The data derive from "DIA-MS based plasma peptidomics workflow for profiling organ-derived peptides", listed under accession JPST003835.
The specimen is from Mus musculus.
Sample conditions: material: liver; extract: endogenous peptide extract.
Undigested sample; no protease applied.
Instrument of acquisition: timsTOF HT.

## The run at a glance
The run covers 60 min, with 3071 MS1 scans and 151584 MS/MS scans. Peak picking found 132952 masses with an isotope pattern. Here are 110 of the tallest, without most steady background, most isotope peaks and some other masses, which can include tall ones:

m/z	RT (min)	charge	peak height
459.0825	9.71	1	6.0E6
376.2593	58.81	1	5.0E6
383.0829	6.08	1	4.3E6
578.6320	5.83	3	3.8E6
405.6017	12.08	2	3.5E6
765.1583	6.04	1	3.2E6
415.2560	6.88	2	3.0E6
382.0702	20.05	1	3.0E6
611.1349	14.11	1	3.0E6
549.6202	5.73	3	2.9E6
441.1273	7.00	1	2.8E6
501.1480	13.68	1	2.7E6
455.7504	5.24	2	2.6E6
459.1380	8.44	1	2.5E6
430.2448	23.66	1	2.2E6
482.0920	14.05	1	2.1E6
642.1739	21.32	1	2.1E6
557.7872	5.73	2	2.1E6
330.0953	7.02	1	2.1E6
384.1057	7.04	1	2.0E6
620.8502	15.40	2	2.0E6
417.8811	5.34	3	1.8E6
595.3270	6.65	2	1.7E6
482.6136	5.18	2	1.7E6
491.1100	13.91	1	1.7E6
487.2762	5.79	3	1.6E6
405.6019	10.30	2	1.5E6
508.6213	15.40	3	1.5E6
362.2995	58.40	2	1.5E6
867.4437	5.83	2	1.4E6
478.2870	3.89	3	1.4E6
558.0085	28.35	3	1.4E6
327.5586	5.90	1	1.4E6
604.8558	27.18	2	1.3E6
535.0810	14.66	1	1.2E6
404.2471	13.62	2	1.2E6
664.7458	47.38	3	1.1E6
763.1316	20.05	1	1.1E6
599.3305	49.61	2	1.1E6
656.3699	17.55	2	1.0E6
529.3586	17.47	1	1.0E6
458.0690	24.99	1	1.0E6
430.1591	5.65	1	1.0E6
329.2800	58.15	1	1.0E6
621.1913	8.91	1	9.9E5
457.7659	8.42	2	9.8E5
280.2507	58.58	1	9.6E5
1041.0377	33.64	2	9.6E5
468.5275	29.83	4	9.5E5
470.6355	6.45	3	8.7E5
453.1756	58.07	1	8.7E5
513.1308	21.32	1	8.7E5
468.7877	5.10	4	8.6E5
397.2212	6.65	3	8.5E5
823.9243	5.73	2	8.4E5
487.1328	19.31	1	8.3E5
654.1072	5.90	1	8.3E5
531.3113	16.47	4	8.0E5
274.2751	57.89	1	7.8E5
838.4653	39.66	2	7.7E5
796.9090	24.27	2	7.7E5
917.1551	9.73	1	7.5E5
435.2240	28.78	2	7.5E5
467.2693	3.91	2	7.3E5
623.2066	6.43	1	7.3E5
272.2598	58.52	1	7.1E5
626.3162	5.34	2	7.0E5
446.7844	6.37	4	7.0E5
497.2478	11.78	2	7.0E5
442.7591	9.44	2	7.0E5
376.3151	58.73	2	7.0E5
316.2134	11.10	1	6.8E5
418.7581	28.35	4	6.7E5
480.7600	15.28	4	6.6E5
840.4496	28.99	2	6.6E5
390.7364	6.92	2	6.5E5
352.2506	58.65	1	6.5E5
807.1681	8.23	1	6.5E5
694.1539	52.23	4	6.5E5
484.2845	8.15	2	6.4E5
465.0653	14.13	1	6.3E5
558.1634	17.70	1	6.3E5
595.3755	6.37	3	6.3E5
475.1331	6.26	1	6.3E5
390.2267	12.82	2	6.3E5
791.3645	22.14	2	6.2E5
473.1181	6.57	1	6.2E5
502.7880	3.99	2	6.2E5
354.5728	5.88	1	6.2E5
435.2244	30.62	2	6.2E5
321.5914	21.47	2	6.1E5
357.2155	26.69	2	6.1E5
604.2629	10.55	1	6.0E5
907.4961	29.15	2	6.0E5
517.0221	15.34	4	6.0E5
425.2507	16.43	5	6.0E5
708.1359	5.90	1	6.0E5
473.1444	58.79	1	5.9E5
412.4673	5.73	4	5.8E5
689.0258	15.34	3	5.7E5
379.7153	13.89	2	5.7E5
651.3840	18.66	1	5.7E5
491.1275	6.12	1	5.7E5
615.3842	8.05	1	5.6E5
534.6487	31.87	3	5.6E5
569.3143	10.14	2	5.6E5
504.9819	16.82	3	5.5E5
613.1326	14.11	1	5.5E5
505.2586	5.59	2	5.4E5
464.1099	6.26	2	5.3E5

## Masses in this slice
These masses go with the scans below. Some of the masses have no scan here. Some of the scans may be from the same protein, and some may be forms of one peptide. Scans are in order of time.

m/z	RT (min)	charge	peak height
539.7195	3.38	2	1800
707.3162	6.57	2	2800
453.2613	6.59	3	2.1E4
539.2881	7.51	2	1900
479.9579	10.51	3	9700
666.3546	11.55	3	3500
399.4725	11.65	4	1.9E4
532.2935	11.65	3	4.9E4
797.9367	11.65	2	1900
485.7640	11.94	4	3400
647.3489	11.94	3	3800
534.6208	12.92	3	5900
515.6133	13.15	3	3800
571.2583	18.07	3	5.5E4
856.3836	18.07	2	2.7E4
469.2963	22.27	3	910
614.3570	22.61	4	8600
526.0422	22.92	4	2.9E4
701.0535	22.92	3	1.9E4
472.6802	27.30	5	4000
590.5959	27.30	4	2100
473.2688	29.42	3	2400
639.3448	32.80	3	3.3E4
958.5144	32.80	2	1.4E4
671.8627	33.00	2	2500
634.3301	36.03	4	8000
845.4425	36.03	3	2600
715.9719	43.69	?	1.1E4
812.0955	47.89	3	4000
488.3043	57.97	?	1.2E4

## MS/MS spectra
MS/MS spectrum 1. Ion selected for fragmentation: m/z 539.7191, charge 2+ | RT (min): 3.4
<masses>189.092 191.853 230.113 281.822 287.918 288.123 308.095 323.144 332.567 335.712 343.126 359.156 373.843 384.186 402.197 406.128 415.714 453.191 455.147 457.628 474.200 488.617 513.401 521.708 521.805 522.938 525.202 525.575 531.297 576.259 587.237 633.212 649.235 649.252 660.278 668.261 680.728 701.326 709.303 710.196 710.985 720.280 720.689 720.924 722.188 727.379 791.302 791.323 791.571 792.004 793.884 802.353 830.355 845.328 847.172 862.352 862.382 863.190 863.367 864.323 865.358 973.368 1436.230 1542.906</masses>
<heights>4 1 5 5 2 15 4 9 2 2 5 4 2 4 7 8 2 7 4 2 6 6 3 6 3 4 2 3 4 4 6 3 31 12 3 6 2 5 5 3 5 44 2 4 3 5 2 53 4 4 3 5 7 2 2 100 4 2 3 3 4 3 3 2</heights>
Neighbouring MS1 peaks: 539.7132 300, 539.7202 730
Peak assignments: b3 = 288.123; b4 = 359.156; y5 = 649.235; b7 = 701.326; y6 = 720.280; y7 = 791.323; b8 = 830.355; y8-NH3 = 845.328; y8 = 862.352; y9-H2O = 973.368
Best hit: SEAAADREDD
Probability: 0.99

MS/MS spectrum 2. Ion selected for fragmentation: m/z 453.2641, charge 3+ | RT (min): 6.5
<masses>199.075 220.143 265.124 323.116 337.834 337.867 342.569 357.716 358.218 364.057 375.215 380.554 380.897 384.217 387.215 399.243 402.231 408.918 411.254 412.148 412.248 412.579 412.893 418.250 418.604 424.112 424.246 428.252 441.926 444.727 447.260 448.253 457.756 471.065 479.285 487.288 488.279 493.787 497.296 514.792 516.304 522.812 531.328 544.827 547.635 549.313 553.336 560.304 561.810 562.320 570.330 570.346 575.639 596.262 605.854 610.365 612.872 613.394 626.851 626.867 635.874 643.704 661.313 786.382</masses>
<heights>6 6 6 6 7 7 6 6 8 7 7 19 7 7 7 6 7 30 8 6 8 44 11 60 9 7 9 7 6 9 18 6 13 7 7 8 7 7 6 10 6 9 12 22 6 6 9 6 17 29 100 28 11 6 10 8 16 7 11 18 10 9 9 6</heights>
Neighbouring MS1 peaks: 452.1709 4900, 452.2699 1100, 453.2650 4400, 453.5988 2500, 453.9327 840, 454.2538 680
Peak assignments: precursor-H2O^3+ = 447.260; b7^2+ = 457.756; b9-NH3^2+ = 561.810; b9^2+ = 570.330; y10^2+ = 605.854; b10^2+ = 626.867
Best hit: FPNRRDKPKLS
Probability: 0.90

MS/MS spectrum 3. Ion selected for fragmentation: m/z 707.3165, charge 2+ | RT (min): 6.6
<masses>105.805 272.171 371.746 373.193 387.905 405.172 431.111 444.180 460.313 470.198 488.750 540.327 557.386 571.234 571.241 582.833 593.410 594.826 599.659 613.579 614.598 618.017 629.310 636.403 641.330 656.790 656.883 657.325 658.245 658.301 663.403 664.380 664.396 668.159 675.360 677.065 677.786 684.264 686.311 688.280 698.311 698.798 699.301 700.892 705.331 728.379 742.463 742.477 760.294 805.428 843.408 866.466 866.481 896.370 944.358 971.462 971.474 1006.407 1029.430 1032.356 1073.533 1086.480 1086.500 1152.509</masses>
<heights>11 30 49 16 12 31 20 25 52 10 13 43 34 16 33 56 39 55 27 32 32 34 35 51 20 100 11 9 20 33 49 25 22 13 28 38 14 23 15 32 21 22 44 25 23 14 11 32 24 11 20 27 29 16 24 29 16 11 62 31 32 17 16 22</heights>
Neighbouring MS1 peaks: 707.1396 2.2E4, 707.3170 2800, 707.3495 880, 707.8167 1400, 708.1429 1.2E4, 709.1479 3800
Peak assignments: y2 = 272.171; b5 = 571.234; y5 = 629.310; y11^2+ = 656.790; precursor-H2O^2+ = 698.311; precursor-NH3^2+ = 698.798; y6 = 728.379; y7 = 843.408; b8-NH3 = 896.370; y8 = 971.462; y9 = 1086.480
Best hit: TPEDQDVQDNPR
Probability: 0.99

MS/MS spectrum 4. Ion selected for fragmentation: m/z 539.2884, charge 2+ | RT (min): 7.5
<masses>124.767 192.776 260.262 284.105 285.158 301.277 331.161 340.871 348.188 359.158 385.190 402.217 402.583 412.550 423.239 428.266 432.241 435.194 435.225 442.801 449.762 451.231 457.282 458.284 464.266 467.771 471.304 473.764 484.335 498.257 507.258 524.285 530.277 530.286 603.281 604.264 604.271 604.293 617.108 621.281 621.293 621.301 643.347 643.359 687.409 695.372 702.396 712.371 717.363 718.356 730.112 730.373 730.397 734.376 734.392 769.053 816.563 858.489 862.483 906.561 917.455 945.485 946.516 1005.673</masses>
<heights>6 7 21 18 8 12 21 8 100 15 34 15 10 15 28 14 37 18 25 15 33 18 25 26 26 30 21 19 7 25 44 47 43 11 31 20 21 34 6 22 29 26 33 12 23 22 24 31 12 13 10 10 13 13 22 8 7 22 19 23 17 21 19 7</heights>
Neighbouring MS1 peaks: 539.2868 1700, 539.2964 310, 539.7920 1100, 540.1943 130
Peak assignments: y3-NH3 = 331.161; y3 = 348.188; int(WSK) = 402.217; y7-NH3^2+ = 423.239; int(KIW) = 428.266; y4 = 435.225; b5 = 457.282; b9-H2O^2+ = 464.266; precursor-H2O^2+ = 530.286; y5-H2O = 603.281; y5-NH3 = 604.271; y5 = 621.301; b6 = 643.359; a7 = 702.396; b7-H2O = 712.371; y6-NH3 = 717.363; b7 = 730.397; y6 = 734.376; b8 = 858.489; y7 = 862.483
Best hit: GSAKIWSKSN
Probability: 0.99

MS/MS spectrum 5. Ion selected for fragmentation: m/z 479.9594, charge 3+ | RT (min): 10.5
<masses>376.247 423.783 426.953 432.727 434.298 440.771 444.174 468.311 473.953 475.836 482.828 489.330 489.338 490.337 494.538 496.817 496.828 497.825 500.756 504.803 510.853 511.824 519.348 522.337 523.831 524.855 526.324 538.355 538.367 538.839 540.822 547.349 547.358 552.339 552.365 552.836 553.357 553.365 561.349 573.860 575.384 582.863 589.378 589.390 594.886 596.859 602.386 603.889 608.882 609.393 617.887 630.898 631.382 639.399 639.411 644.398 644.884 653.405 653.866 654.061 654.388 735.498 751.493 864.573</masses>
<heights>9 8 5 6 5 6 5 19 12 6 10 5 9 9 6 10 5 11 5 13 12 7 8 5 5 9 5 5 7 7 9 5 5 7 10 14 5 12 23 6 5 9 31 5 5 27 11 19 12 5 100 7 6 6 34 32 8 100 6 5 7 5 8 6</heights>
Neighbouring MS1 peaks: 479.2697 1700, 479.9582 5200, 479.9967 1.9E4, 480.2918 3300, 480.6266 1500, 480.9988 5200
Peak assignments: b7^2+ = 376.247; b8-H2O^2+ = 423.783; y5-NH3 = 444.174; precursor-H2O^3+ = 473.953; b9^2+ = 489.338; b10^2+ = 524.855; b5 = 552.365; b11^2+ = 589.378; b12-H2O^2+ = 608.882; b12^2+ = 617.887; b13-H2O^2+ = 644.398; b13-NH3^2+ = 644.884; b13^2+ = 653.405; b7 = 751.493; b8 = 864.573
Best hit: APRVKAKIIAEGAN
Probability: 0.99

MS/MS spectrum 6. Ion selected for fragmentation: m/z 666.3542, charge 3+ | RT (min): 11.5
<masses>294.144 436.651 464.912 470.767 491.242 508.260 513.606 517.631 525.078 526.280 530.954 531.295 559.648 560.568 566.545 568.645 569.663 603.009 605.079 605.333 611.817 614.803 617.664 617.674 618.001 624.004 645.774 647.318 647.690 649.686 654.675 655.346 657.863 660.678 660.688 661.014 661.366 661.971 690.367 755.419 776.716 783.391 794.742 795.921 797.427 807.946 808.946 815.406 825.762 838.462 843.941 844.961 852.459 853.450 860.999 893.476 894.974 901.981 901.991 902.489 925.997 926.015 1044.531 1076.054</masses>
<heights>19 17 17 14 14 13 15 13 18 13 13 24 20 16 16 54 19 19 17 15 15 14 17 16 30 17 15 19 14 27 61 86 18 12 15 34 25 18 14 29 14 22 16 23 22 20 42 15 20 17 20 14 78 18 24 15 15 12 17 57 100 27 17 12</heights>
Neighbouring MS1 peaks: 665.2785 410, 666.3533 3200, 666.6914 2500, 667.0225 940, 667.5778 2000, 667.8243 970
Peak assignments: y2 = 294.144; precursor-NH3^3+ = 660.678; b14^2+ = 795.921; y14^2+ = 808.946; b15-NH3^2+ = 843.941; b15^2+ = 852.459; y15-NH3^2+ = 893.476; y15^2+ = 901.991; b16^2+ = 925.997
Best hit: GHWVKKGEQQNRAALFQ
Probability: 0.90

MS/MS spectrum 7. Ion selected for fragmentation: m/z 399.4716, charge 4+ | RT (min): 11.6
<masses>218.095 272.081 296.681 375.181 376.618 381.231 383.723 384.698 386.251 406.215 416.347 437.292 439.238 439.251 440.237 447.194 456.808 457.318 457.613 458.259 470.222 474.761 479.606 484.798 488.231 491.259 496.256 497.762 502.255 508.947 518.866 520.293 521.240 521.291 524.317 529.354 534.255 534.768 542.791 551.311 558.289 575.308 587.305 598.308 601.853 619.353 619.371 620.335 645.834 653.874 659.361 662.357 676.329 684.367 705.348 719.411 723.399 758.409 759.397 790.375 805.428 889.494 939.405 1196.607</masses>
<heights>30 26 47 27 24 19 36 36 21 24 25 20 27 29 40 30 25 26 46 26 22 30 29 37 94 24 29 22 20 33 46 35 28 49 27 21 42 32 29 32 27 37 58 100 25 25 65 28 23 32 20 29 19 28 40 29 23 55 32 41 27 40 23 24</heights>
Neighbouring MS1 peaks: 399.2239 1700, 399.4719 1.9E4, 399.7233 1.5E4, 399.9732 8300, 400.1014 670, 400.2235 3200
Peak assignments: y6^2+ = 383.723; b8-H2O^2+ = 406.215; y12^3+ = 479.606; y4 = 520.293; y9^2+ = 534.255; y10^2+ = 598.308; y5 = 619.353; b12^2+ = 659.361; y11^2+ = 662.357
Best hit: ASIKKGEDFVKNMK
Probability: 0.99

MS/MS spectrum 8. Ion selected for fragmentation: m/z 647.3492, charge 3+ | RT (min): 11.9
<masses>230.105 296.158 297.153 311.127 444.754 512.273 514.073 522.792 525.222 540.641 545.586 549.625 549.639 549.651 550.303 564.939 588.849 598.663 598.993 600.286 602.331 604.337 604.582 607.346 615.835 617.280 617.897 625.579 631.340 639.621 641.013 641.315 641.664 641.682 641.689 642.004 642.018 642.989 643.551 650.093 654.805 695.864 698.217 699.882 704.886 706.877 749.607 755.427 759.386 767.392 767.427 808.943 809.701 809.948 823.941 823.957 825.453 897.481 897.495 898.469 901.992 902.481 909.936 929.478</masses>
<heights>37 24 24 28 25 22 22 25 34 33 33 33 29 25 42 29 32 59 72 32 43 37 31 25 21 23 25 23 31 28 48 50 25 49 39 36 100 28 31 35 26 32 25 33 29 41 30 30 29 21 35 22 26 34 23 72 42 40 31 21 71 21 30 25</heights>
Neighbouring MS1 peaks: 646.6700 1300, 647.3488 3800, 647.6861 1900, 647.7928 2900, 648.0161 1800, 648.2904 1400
Against scan 6, this peptide measures about 57.02 Da lighter. The peaks in common include scan 6's y14^2+ and y15^2+. Shifted by that mass, divided by the ion's charge: scan 6's b15^2+ to 823.941 (b14^2+ here), b16^2+ to 897.481 (b15^2+ here).
Peak assignments: precursor-NH3^3+ = 641.664; precursor-NH3^3+ M+1 = 642.004; b13^2+ = 767.392; y14^2+ = 808.943; b14^2+ = 823.941; b15^2+ = 897.481; y15^2+ = 901.992
Best hit: HWVKKGEQQNRAALFQ
Probability: 0.90

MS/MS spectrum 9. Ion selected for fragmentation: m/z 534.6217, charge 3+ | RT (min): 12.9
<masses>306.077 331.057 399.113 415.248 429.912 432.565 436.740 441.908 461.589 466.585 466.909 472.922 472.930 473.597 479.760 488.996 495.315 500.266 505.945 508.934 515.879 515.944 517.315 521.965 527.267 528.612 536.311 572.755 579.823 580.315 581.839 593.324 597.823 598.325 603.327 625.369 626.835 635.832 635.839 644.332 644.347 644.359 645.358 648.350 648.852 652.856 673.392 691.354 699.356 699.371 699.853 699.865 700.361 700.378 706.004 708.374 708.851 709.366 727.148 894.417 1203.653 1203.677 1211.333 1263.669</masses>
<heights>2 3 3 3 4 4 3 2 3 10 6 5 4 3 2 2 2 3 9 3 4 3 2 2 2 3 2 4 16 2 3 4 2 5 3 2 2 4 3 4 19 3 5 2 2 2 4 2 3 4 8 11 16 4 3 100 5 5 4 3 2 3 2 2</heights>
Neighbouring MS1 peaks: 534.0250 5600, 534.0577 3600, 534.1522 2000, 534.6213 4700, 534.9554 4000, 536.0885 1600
Peak assignments: y7^2+ = 415.248; y8^2+ = 479.760; precursor-H2O^3+ = 528.612; y9^2+ = 536.311; y10^2+ = 579.823; y11-NH3^2+ = 635.832; b6 = 644.332; y11^2+ = 644.347; y12-H2O^2+ = 699.371; y12-NH3^2+ = 699.865; y12-NH3^2+ M+1 = 700.361; y12^2+ = 708.374
Best hit: SVQESLERKFGKHG
Probability: 0.90

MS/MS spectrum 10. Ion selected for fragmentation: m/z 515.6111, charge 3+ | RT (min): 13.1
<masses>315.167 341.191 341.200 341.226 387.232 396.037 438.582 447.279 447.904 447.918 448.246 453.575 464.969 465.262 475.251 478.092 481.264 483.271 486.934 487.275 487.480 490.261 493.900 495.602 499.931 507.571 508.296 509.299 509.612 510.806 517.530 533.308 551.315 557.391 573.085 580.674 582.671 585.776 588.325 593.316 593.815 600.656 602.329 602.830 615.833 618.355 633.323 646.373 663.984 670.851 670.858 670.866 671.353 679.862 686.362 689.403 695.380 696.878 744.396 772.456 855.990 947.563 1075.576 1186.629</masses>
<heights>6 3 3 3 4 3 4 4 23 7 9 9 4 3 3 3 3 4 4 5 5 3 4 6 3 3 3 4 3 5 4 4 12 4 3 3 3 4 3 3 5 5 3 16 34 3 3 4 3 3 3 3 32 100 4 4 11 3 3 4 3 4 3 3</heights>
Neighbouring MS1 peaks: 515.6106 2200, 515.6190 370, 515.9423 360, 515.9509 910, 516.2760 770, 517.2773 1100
Compared with scan 9, the neutral mass is about 57.03 Da lighter. Shifted by that mass, divided by the ion's charge: that scan's y10^2+ to 551.315 (y9^2+ here), y11^2+ to 615.833 (y10^2+ here), y12^2+ to 679.862 (y11^2+ here).
Peak assignments: b3 = 315.167; y3 = 341.191; y11^3+ = 453.575; precursor-H2O^3+ = 509.612; y9^2+ = 551.315; b10-H2O^2+ = 593.815; b10^2+ = 602.830; y10^2+ = 615.833; y11-H2O^2+ = 670.858; y11-NH3^2+ = 671.353; y11^2+ = 679.862; b12-H2O^2+ = 686.362; b12^2+ = 695.380; y6 = 772.456; b10-H2O = 1186.629
Best hit: SVQESLERKFGKH
Probability: 0.99

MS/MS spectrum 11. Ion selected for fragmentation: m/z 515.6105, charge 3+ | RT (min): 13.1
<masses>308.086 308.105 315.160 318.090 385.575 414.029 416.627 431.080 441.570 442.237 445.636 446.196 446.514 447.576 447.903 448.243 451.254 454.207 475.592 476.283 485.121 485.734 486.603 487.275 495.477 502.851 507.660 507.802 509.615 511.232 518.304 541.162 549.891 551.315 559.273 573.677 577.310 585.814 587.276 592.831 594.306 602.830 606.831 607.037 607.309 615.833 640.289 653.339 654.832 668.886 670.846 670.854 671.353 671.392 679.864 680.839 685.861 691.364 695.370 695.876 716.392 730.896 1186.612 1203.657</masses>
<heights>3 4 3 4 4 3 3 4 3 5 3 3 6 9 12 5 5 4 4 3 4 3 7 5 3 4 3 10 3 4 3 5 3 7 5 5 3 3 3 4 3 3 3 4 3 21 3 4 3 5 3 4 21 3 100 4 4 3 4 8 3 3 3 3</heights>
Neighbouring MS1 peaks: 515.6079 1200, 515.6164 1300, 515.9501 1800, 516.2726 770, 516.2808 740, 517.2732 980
The same precursor as scan 10 and at about the same time. Shared peaks include scan 10's b3, b10^2+, b12^2+, y9^2+, y10^2+ and y11^2+.
Peak assignments: b3 = 315.160; y7^2+ = 451.254; y12^3+ = 486.603; y8^2+ = 507.802; precursor-H2O^3+ = 509.615; y9^2+ = 551.315; b10-NH3^2+ = 594.306; b10^2+ = 602.830; y10-H2O^2+ = 606.831; y10-NH3^2+ = 607.309; y10^2+ = 615.833; y11-H2O^2+ = 670.854; y11-NH3^2+ = 671.353; y11^2+ = 679.864; b12^2+ = 695.370; b10-H2O = 1186.612
Best hit: SVQESLERKFGKH
Probability: 0.99

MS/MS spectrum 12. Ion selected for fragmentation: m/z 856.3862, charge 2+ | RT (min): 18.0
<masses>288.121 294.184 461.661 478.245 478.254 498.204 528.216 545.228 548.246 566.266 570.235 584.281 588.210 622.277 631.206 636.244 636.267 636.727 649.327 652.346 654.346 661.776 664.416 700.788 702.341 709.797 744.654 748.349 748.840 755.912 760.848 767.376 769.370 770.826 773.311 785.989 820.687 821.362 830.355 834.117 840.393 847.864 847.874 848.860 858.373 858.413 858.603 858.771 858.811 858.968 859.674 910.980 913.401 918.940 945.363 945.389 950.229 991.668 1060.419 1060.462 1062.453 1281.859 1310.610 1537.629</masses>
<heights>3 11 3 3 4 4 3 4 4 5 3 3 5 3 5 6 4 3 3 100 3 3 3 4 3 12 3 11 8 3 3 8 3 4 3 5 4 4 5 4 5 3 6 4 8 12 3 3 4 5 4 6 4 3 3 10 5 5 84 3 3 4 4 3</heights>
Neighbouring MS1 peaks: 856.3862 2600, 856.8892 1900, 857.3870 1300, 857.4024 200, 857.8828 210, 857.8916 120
Peak assignments: b3 = 288.121; y2 = 294.184; b6 = 545.228; b11-H2O^2+ = 570.235; y9^2+ = 584.281; b12^2+ = 636.267; y5 = 652.346; b13-H2O^2+ = 700.788; b13^2+ = 709.797; y13^2+ = 748.349; y6 = 767.376; b8 = 830.355; precursor-NH3^2+ = 847.864; b9 = 945.389; b10 = 1060.419
Best hit: SEAAADREDDPNFFK
Probability: 0.99

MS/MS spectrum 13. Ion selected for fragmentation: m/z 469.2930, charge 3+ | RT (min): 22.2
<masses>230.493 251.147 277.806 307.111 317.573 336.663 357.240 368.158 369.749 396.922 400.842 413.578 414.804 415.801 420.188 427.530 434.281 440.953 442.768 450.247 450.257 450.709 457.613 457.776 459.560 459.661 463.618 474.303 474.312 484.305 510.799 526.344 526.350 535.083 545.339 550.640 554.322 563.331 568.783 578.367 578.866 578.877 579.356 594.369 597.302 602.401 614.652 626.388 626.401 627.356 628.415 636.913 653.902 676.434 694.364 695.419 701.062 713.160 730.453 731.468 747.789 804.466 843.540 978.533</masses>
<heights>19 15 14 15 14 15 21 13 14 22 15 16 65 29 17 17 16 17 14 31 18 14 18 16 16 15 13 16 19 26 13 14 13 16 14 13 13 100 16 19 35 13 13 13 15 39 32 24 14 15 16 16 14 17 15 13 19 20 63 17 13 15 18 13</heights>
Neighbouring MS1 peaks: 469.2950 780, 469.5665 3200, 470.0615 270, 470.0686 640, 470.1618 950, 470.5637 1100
Peak assignments: b2 = 251.147; b4 = 450.247; b8-H2O^2+ = 457.776; precursor-NH3^3+ = 463.618; y4 = 474.303; int(LQKR) = 526.344; b5 = 563.331; y10^2+ = 578.367; b10^2+ = 594.369; y5 = 602.401; y11-NH3^2+ = 626.388; y6 = 730.453; b7 = 804.466; y7 = 843.540
Best hit: HLAQLLQKRVIS
Probability: 0.99

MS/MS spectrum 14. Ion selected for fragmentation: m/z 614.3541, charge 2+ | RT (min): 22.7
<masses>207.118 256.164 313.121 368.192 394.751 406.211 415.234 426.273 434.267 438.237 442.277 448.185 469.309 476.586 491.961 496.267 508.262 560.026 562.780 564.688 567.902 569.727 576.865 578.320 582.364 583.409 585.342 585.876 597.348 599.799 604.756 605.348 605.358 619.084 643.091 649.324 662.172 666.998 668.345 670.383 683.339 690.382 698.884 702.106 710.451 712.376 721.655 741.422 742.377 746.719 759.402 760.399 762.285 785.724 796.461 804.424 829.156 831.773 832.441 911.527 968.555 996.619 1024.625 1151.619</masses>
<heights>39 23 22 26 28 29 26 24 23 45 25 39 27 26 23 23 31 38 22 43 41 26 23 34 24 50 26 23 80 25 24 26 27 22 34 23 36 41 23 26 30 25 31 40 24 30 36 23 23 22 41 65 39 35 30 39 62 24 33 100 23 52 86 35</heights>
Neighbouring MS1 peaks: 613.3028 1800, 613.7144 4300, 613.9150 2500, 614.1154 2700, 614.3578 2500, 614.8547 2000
Peak assignments: b5 = 469.309; precursor-H2O^2+ = 605.348; b8 = 710.451; y9-NH3 = 742.377; y9 = 759.402; b11 = 911.527; a12 = 996.619; b12 = 1024.625
Best hit: AKVAVLGASGGIGQ
Probability: 0.90

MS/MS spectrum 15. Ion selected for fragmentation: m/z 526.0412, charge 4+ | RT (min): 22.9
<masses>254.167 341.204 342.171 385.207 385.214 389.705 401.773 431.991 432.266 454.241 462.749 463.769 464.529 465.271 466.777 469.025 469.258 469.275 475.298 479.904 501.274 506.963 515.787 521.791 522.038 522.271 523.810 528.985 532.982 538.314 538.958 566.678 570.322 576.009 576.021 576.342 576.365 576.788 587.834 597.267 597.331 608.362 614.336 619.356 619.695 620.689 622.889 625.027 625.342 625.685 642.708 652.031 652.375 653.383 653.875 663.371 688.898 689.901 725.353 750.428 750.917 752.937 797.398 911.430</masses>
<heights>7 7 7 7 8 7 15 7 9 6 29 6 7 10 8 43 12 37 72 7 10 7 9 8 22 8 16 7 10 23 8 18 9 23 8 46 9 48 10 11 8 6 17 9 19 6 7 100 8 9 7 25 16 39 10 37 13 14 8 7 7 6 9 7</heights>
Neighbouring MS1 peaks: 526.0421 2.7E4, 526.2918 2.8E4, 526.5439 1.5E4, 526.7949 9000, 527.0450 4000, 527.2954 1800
Peak assignments: y7-NH3^2+ = 466.777; y15^4+ = 469.025; y15^4+ M+1 = 469.275; y7^2+ = 475.298; precursor-NH3^4+ = 521.791; y8-H2O^2+ = 523.810; int(YRKK) = 576.365; b10^2+ = 576.788; y9-H2O^2+ = 587.834; b5 = 597.267; b15^3+ = 614.336; y15^3+ = 625.027; b16^3+ = 652.031; y10^2+ = 653.383; y16^3+ = 663.371; y11^2+ = 688.898; b6 = 725.353; y12^2+ = 752.937
Best hit: (+42.01)-ADPRDKALQDYRKKLLE
Probability: 0.99

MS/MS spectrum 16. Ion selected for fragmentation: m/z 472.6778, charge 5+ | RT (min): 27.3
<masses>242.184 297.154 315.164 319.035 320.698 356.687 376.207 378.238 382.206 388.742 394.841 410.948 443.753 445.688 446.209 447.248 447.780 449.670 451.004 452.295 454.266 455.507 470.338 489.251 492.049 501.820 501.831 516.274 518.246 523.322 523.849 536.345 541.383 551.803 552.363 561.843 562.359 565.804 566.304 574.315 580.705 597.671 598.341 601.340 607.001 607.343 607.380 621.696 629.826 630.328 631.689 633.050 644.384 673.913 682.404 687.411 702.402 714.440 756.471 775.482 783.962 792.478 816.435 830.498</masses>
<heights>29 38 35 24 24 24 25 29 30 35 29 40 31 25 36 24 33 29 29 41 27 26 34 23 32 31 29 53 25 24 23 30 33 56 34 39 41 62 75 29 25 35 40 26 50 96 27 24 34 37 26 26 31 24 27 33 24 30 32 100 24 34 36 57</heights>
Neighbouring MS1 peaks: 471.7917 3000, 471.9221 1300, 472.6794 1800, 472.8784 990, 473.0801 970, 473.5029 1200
Peak assignments: b3-H2O = 297.154; b3 = 315.164; b4 = 446.209; y8^2+ = 452.295; y4 = 470.338; y9^2+ = 501.831; b10^2+ = 516.274; y15^3+ = 562.359; b11^2+ = 565.804; b11^2+ M+1 = 566.304; b17^3+ = 607.001; b12^2+ = 629.826; b12^2+ M+1 = 630.328; y19^3+ = 682.404; y7 = 775.482
Best hit: (+42.01)-GSKMASATRVVQVVKPHAPLIK
Probability: 0.99

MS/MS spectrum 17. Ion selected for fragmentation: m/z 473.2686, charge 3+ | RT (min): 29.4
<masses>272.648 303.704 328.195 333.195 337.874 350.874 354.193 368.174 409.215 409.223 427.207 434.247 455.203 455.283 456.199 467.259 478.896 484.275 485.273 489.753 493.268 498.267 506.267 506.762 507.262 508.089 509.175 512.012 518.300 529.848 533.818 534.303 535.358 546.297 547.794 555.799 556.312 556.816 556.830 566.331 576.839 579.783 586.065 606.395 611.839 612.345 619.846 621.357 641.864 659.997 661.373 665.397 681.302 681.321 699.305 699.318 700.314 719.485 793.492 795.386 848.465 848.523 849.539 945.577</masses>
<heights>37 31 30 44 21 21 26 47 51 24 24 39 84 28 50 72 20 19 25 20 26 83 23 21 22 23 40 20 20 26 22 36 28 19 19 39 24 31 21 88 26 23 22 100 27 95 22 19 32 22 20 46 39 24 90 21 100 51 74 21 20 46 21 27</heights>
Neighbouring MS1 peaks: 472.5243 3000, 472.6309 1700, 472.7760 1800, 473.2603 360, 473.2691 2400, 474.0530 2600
Peak assignments: y5^2+ = 303.704; b3-H2O = 368.174; b4-H2O = 455.203; precursor-H2O^3+ = 467.259; b9^2+ = 506.267; y4 = 535.358; y5 = 606.395; b6-H2O = 681.302; b6 = 699.305; y6 = 719.485; y7 = 848.523; y8 = 945.577
Best hit: HTFSPEIAKFLK
Probability: 0.99

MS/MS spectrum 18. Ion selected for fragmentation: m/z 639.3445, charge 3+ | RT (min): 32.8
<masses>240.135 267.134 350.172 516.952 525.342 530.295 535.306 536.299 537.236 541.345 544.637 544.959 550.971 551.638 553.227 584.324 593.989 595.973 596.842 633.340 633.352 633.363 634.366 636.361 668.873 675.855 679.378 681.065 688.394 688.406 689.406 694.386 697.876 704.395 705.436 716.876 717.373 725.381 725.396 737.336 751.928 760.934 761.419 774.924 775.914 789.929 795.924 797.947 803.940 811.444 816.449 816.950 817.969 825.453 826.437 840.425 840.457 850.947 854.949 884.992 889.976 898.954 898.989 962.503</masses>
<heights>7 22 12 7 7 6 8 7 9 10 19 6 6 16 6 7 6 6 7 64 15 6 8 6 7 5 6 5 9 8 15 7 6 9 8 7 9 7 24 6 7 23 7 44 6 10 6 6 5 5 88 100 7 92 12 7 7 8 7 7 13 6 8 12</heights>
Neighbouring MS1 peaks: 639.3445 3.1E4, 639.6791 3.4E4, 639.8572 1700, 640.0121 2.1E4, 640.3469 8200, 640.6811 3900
Peak assignments: y2 = 267.134; y3-H2O = 350.172; b10^2+ = 596.842; precursor-H2O^3+ = 633.340; b6 = 688.406; b13-NH3^2+ = 716.876; b13-NH3^2+ M+1 = 717.373; b13^2+ = 725.396; b14^2+ = 774.924; b15-H2O^2+ = 816.449; b15-NH3^2+ = 816.950; b15^2+ = 825.453; b16-H2O^2+ = 889.976; b16^2+ = 898.989
Best hit: AIEKVFKVYNEAGVTFT
Probability: 0.90

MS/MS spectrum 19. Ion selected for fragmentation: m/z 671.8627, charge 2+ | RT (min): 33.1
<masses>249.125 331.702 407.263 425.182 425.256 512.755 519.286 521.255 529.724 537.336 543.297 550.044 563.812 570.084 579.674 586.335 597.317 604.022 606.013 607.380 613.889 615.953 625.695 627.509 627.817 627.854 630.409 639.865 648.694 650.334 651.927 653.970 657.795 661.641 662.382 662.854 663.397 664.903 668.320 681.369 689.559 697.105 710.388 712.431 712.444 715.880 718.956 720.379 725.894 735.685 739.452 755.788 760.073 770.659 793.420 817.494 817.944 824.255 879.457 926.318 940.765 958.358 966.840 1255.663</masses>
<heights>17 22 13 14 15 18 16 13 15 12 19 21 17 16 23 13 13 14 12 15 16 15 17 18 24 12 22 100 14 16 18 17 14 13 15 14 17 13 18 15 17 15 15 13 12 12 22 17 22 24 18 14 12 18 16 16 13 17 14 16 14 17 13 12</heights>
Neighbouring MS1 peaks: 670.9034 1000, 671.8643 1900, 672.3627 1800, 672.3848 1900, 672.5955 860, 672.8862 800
Peak assignments: b4 = 425.182; b9-NH3^2+ = 512.755; b9^2+ = 521.255; precursor-CH4SO^2+ = 639.865; precursor-H2O^2+ = 662.854; b7-H2O = 720.379; y7 = 817.494
Best hit: (+42.01)-ASSHTVLM(+15.99)RLVA
Probability: 0.90

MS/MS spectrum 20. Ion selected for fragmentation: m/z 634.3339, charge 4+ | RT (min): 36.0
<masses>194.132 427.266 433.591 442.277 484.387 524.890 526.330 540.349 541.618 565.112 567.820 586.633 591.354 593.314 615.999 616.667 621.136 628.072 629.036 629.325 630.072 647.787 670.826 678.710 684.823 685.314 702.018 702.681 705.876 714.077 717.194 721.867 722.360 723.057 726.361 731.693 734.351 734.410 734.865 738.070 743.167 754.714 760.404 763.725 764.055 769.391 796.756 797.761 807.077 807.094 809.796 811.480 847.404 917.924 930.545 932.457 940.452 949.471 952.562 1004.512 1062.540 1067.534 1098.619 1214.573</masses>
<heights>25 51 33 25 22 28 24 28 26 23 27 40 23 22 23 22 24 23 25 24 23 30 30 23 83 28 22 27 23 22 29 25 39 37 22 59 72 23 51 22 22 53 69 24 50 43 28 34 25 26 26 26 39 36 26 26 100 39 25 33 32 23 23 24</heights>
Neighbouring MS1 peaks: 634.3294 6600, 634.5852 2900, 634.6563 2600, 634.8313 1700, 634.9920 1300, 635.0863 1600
Peak assignments: int(KNAL) = 427.266; precursor-NH3^4+ = 630.072; b11^2+ = 684.823; b19^3+ = 731.693; b12^2+ = 734.351; b20^3+ = 769.391; b21^3+ = 807.077; b14^2+ = 847.404; b16^2+ = 940.452; y9-H2O = 952.562; b17^2+ = 1004.512
Best hit: ALRNYEYYASHVPESVKNALIP
Probability: 0.90

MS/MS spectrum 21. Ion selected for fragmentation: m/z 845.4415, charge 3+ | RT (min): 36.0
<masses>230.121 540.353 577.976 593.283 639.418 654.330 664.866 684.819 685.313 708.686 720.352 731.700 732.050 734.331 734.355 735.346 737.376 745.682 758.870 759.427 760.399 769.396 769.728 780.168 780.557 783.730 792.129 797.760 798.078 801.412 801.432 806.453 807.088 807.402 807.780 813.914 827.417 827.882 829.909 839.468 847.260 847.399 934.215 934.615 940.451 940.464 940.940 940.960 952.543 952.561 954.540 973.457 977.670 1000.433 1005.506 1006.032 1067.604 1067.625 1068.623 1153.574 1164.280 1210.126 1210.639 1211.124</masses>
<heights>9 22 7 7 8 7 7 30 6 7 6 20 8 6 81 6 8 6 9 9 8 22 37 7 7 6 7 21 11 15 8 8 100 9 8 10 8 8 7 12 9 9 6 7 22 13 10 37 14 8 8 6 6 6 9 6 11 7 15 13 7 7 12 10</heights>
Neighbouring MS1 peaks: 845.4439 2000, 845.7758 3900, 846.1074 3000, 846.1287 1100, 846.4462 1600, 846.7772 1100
Same neutral mass as scan 20, in a different charge state and at about the same time. Shared peaks include that scan's b11^2+, b12^2+, b14^2+ and b16^2+.
Peak assignments: b11^2+ = 684.819; b12^2+ = 734.355; b14^2+ = 847.399; b16^2+ = 940.451; b16^2+ M+1 = 940.960; y9-H2O = 952.543; y10 = 1067.604; b20^2+ = 1153.574; b21^2+ = 1210.126
Best hit: ALRNYEYYASHVPESVKNALIP
Probability: 0.90

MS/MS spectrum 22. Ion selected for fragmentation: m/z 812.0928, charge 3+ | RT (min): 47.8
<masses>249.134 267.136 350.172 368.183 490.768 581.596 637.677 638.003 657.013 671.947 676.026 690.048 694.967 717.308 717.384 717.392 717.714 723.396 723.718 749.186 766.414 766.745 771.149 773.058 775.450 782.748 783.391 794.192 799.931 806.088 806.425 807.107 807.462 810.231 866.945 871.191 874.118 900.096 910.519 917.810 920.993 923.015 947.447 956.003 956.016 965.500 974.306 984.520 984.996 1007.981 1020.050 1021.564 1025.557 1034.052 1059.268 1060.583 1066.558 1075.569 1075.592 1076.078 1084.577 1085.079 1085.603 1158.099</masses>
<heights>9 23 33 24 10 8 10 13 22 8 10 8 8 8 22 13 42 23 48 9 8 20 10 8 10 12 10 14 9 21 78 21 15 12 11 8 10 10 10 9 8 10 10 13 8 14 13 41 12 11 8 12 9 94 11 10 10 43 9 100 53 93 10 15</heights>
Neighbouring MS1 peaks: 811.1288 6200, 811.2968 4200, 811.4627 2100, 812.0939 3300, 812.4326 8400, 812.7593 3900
Against scan 18, this peptide measures about 518.24 Da heavier. The peaks in common include scan 18's y2. Moved by the same mass, divided by the ion's charge: that scan's b13^2+ to 984.520 (b18^2+ here), b14^2+ to 1034.052 (b19^2+ here), b15^2+ to 1084.577 (b20^2+ here), b16^2+ to 1158.099 (b21^2+ here).
Peak assignments: y2 = 267.136; y3-H2O = 350.172; y3 = 368.183; precursor-H2O^3+ = 806.088; precursor-NH3^3+ = 806.425; b17^2+ = 956.003; b18^2+ = 984.520; b19^2+ = 1034.052; b20-H2O^2+ = 1075.569; b20-NH3^2+ = 1076.078; b20^2+ = 1084.577; b20^2+ M+1 = 1085.079; b21^2+ = 1158.099
Best hit: AAYVNAIEKVFKVYNEAGVTFT
Probability: 0.60
Alternative assignments: none of these [0.40]

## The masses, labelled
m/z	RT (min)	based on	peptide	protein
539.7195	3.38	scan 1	SEAAADREDD	Glud1
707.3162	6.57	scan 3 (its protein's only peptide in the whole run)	TPEDQDVQDNPR	Mettl15 (rests on one peptide)
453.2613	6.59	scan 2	FPNRRDKPKLS	Kgd4
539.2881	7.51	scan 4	GSAKIWSKSN	Cops7a
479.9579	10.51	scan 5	APRVKAKIIAEGAN	Glud1
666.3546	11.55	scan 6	GHWVKKGEQQNRAALFQ	Phkg2
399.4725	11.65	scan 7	ASIKKGEDFVKNMK	Mdh2
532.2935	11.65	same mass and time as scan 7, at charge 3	ASIKKGEDFVKNMK	Mdh2
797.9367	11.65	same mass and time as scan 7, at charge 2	ASIKKGEDFVKNMK	Mdh2
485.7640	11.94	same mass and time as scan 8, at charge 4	HWVKKGEQQNRAALFQ	Phkg2
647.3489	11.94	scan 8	HWVKKGEQQNRAALFQ	Phkg2
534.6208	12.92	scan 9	SVQESLERKFGKHG	Glud1
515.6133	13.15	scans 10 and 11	SVQESLERKFGKH	Glud1
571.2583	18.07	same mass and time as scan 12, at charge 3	SEAAADREDDPNFFK	Glud1
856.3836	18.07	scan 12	SEAAADREDDPNFFK	Glud1
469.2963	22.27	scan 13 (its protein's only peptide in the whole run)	HLAQLLQKRVIS	Ghdc (rests on one peptide)
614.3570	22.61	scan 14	AKVAVLGASGGIGQ	Mdh2
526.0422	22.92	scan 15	(+42.01)-ADPRDKALQDYRKKLLE	Psmc6
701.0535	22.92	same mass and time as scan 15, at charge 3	(+42.01)-ADPRDKALQDYRKKLLE	Psmc6
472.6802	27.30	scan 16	(+42.01)-GSKMASATRVVQVVKPHAPLIK	Kgd4
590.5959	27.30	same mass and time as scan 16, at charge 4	(+42.01)-GSKMASATRVVQVVKPHAPLIK	Kgd4
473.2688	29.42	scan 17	HTFSPEIAKFLK	Pdia4
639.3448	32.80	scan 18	AIEKVFKVYNEAGVTFT	Glud1
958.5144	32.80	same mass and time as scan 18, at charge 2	AIEKVFKVYNEAGVTFT	Glud1
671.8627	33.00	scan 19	(+42.01)-ASSHTVLM(+15.99)RLVA	Bpnt1
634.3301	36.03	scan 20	ALRNYEYYASHVPESVKNALIP	Bpnt1
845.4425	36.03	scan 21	ALRNYEYYASHVPESVKNALIP	Bpnt1
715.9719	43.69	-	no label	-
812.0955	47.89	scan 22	AAYVNAIEKVFKVYNEAGVTFT (uncertain)	Glud1, if the peptide is right
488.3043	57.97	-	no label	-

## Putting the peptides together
- Scans 1, 5, 9, 10, 11, 12 and 18: 6 peptides of Glutamate dehydrogenase 1, mitochondrial (Glud1, P26443). These scans cover residues 54-68, 393-406, 469-482 and 542-558 of its 558 residues. Scan 22 may belong here too.
- Scans 2 and 16: 2 peptides of Alpha-ketoglutarate dehydrogenase component 4 (Kgd4, Q9CQX8). These scans cover residues 2-34 of its 102 residues.
- Scans 6 and 8: 2 peptides of Phosphorylase b kinase gamma catalytic chain, liver/testis isoform (Phkg2, Q9DB30). These scans cover residues 359-375 of its 406 residues.
- Scans 7 and 14: 2 peptides of Malate dehydrogenase, mitochondrial (Mdh2, P08249). These scans cover residues 25-38 and 325-338 of its 338 residues.
- Scans 19, 20 and 21: 2 peptides of 3'(2'),5'-bisphosphate nucleotidase 1 (Bpnt1, Q9Z0S1). These scans cover residues 2-13 and 287-308 of its 308 residues.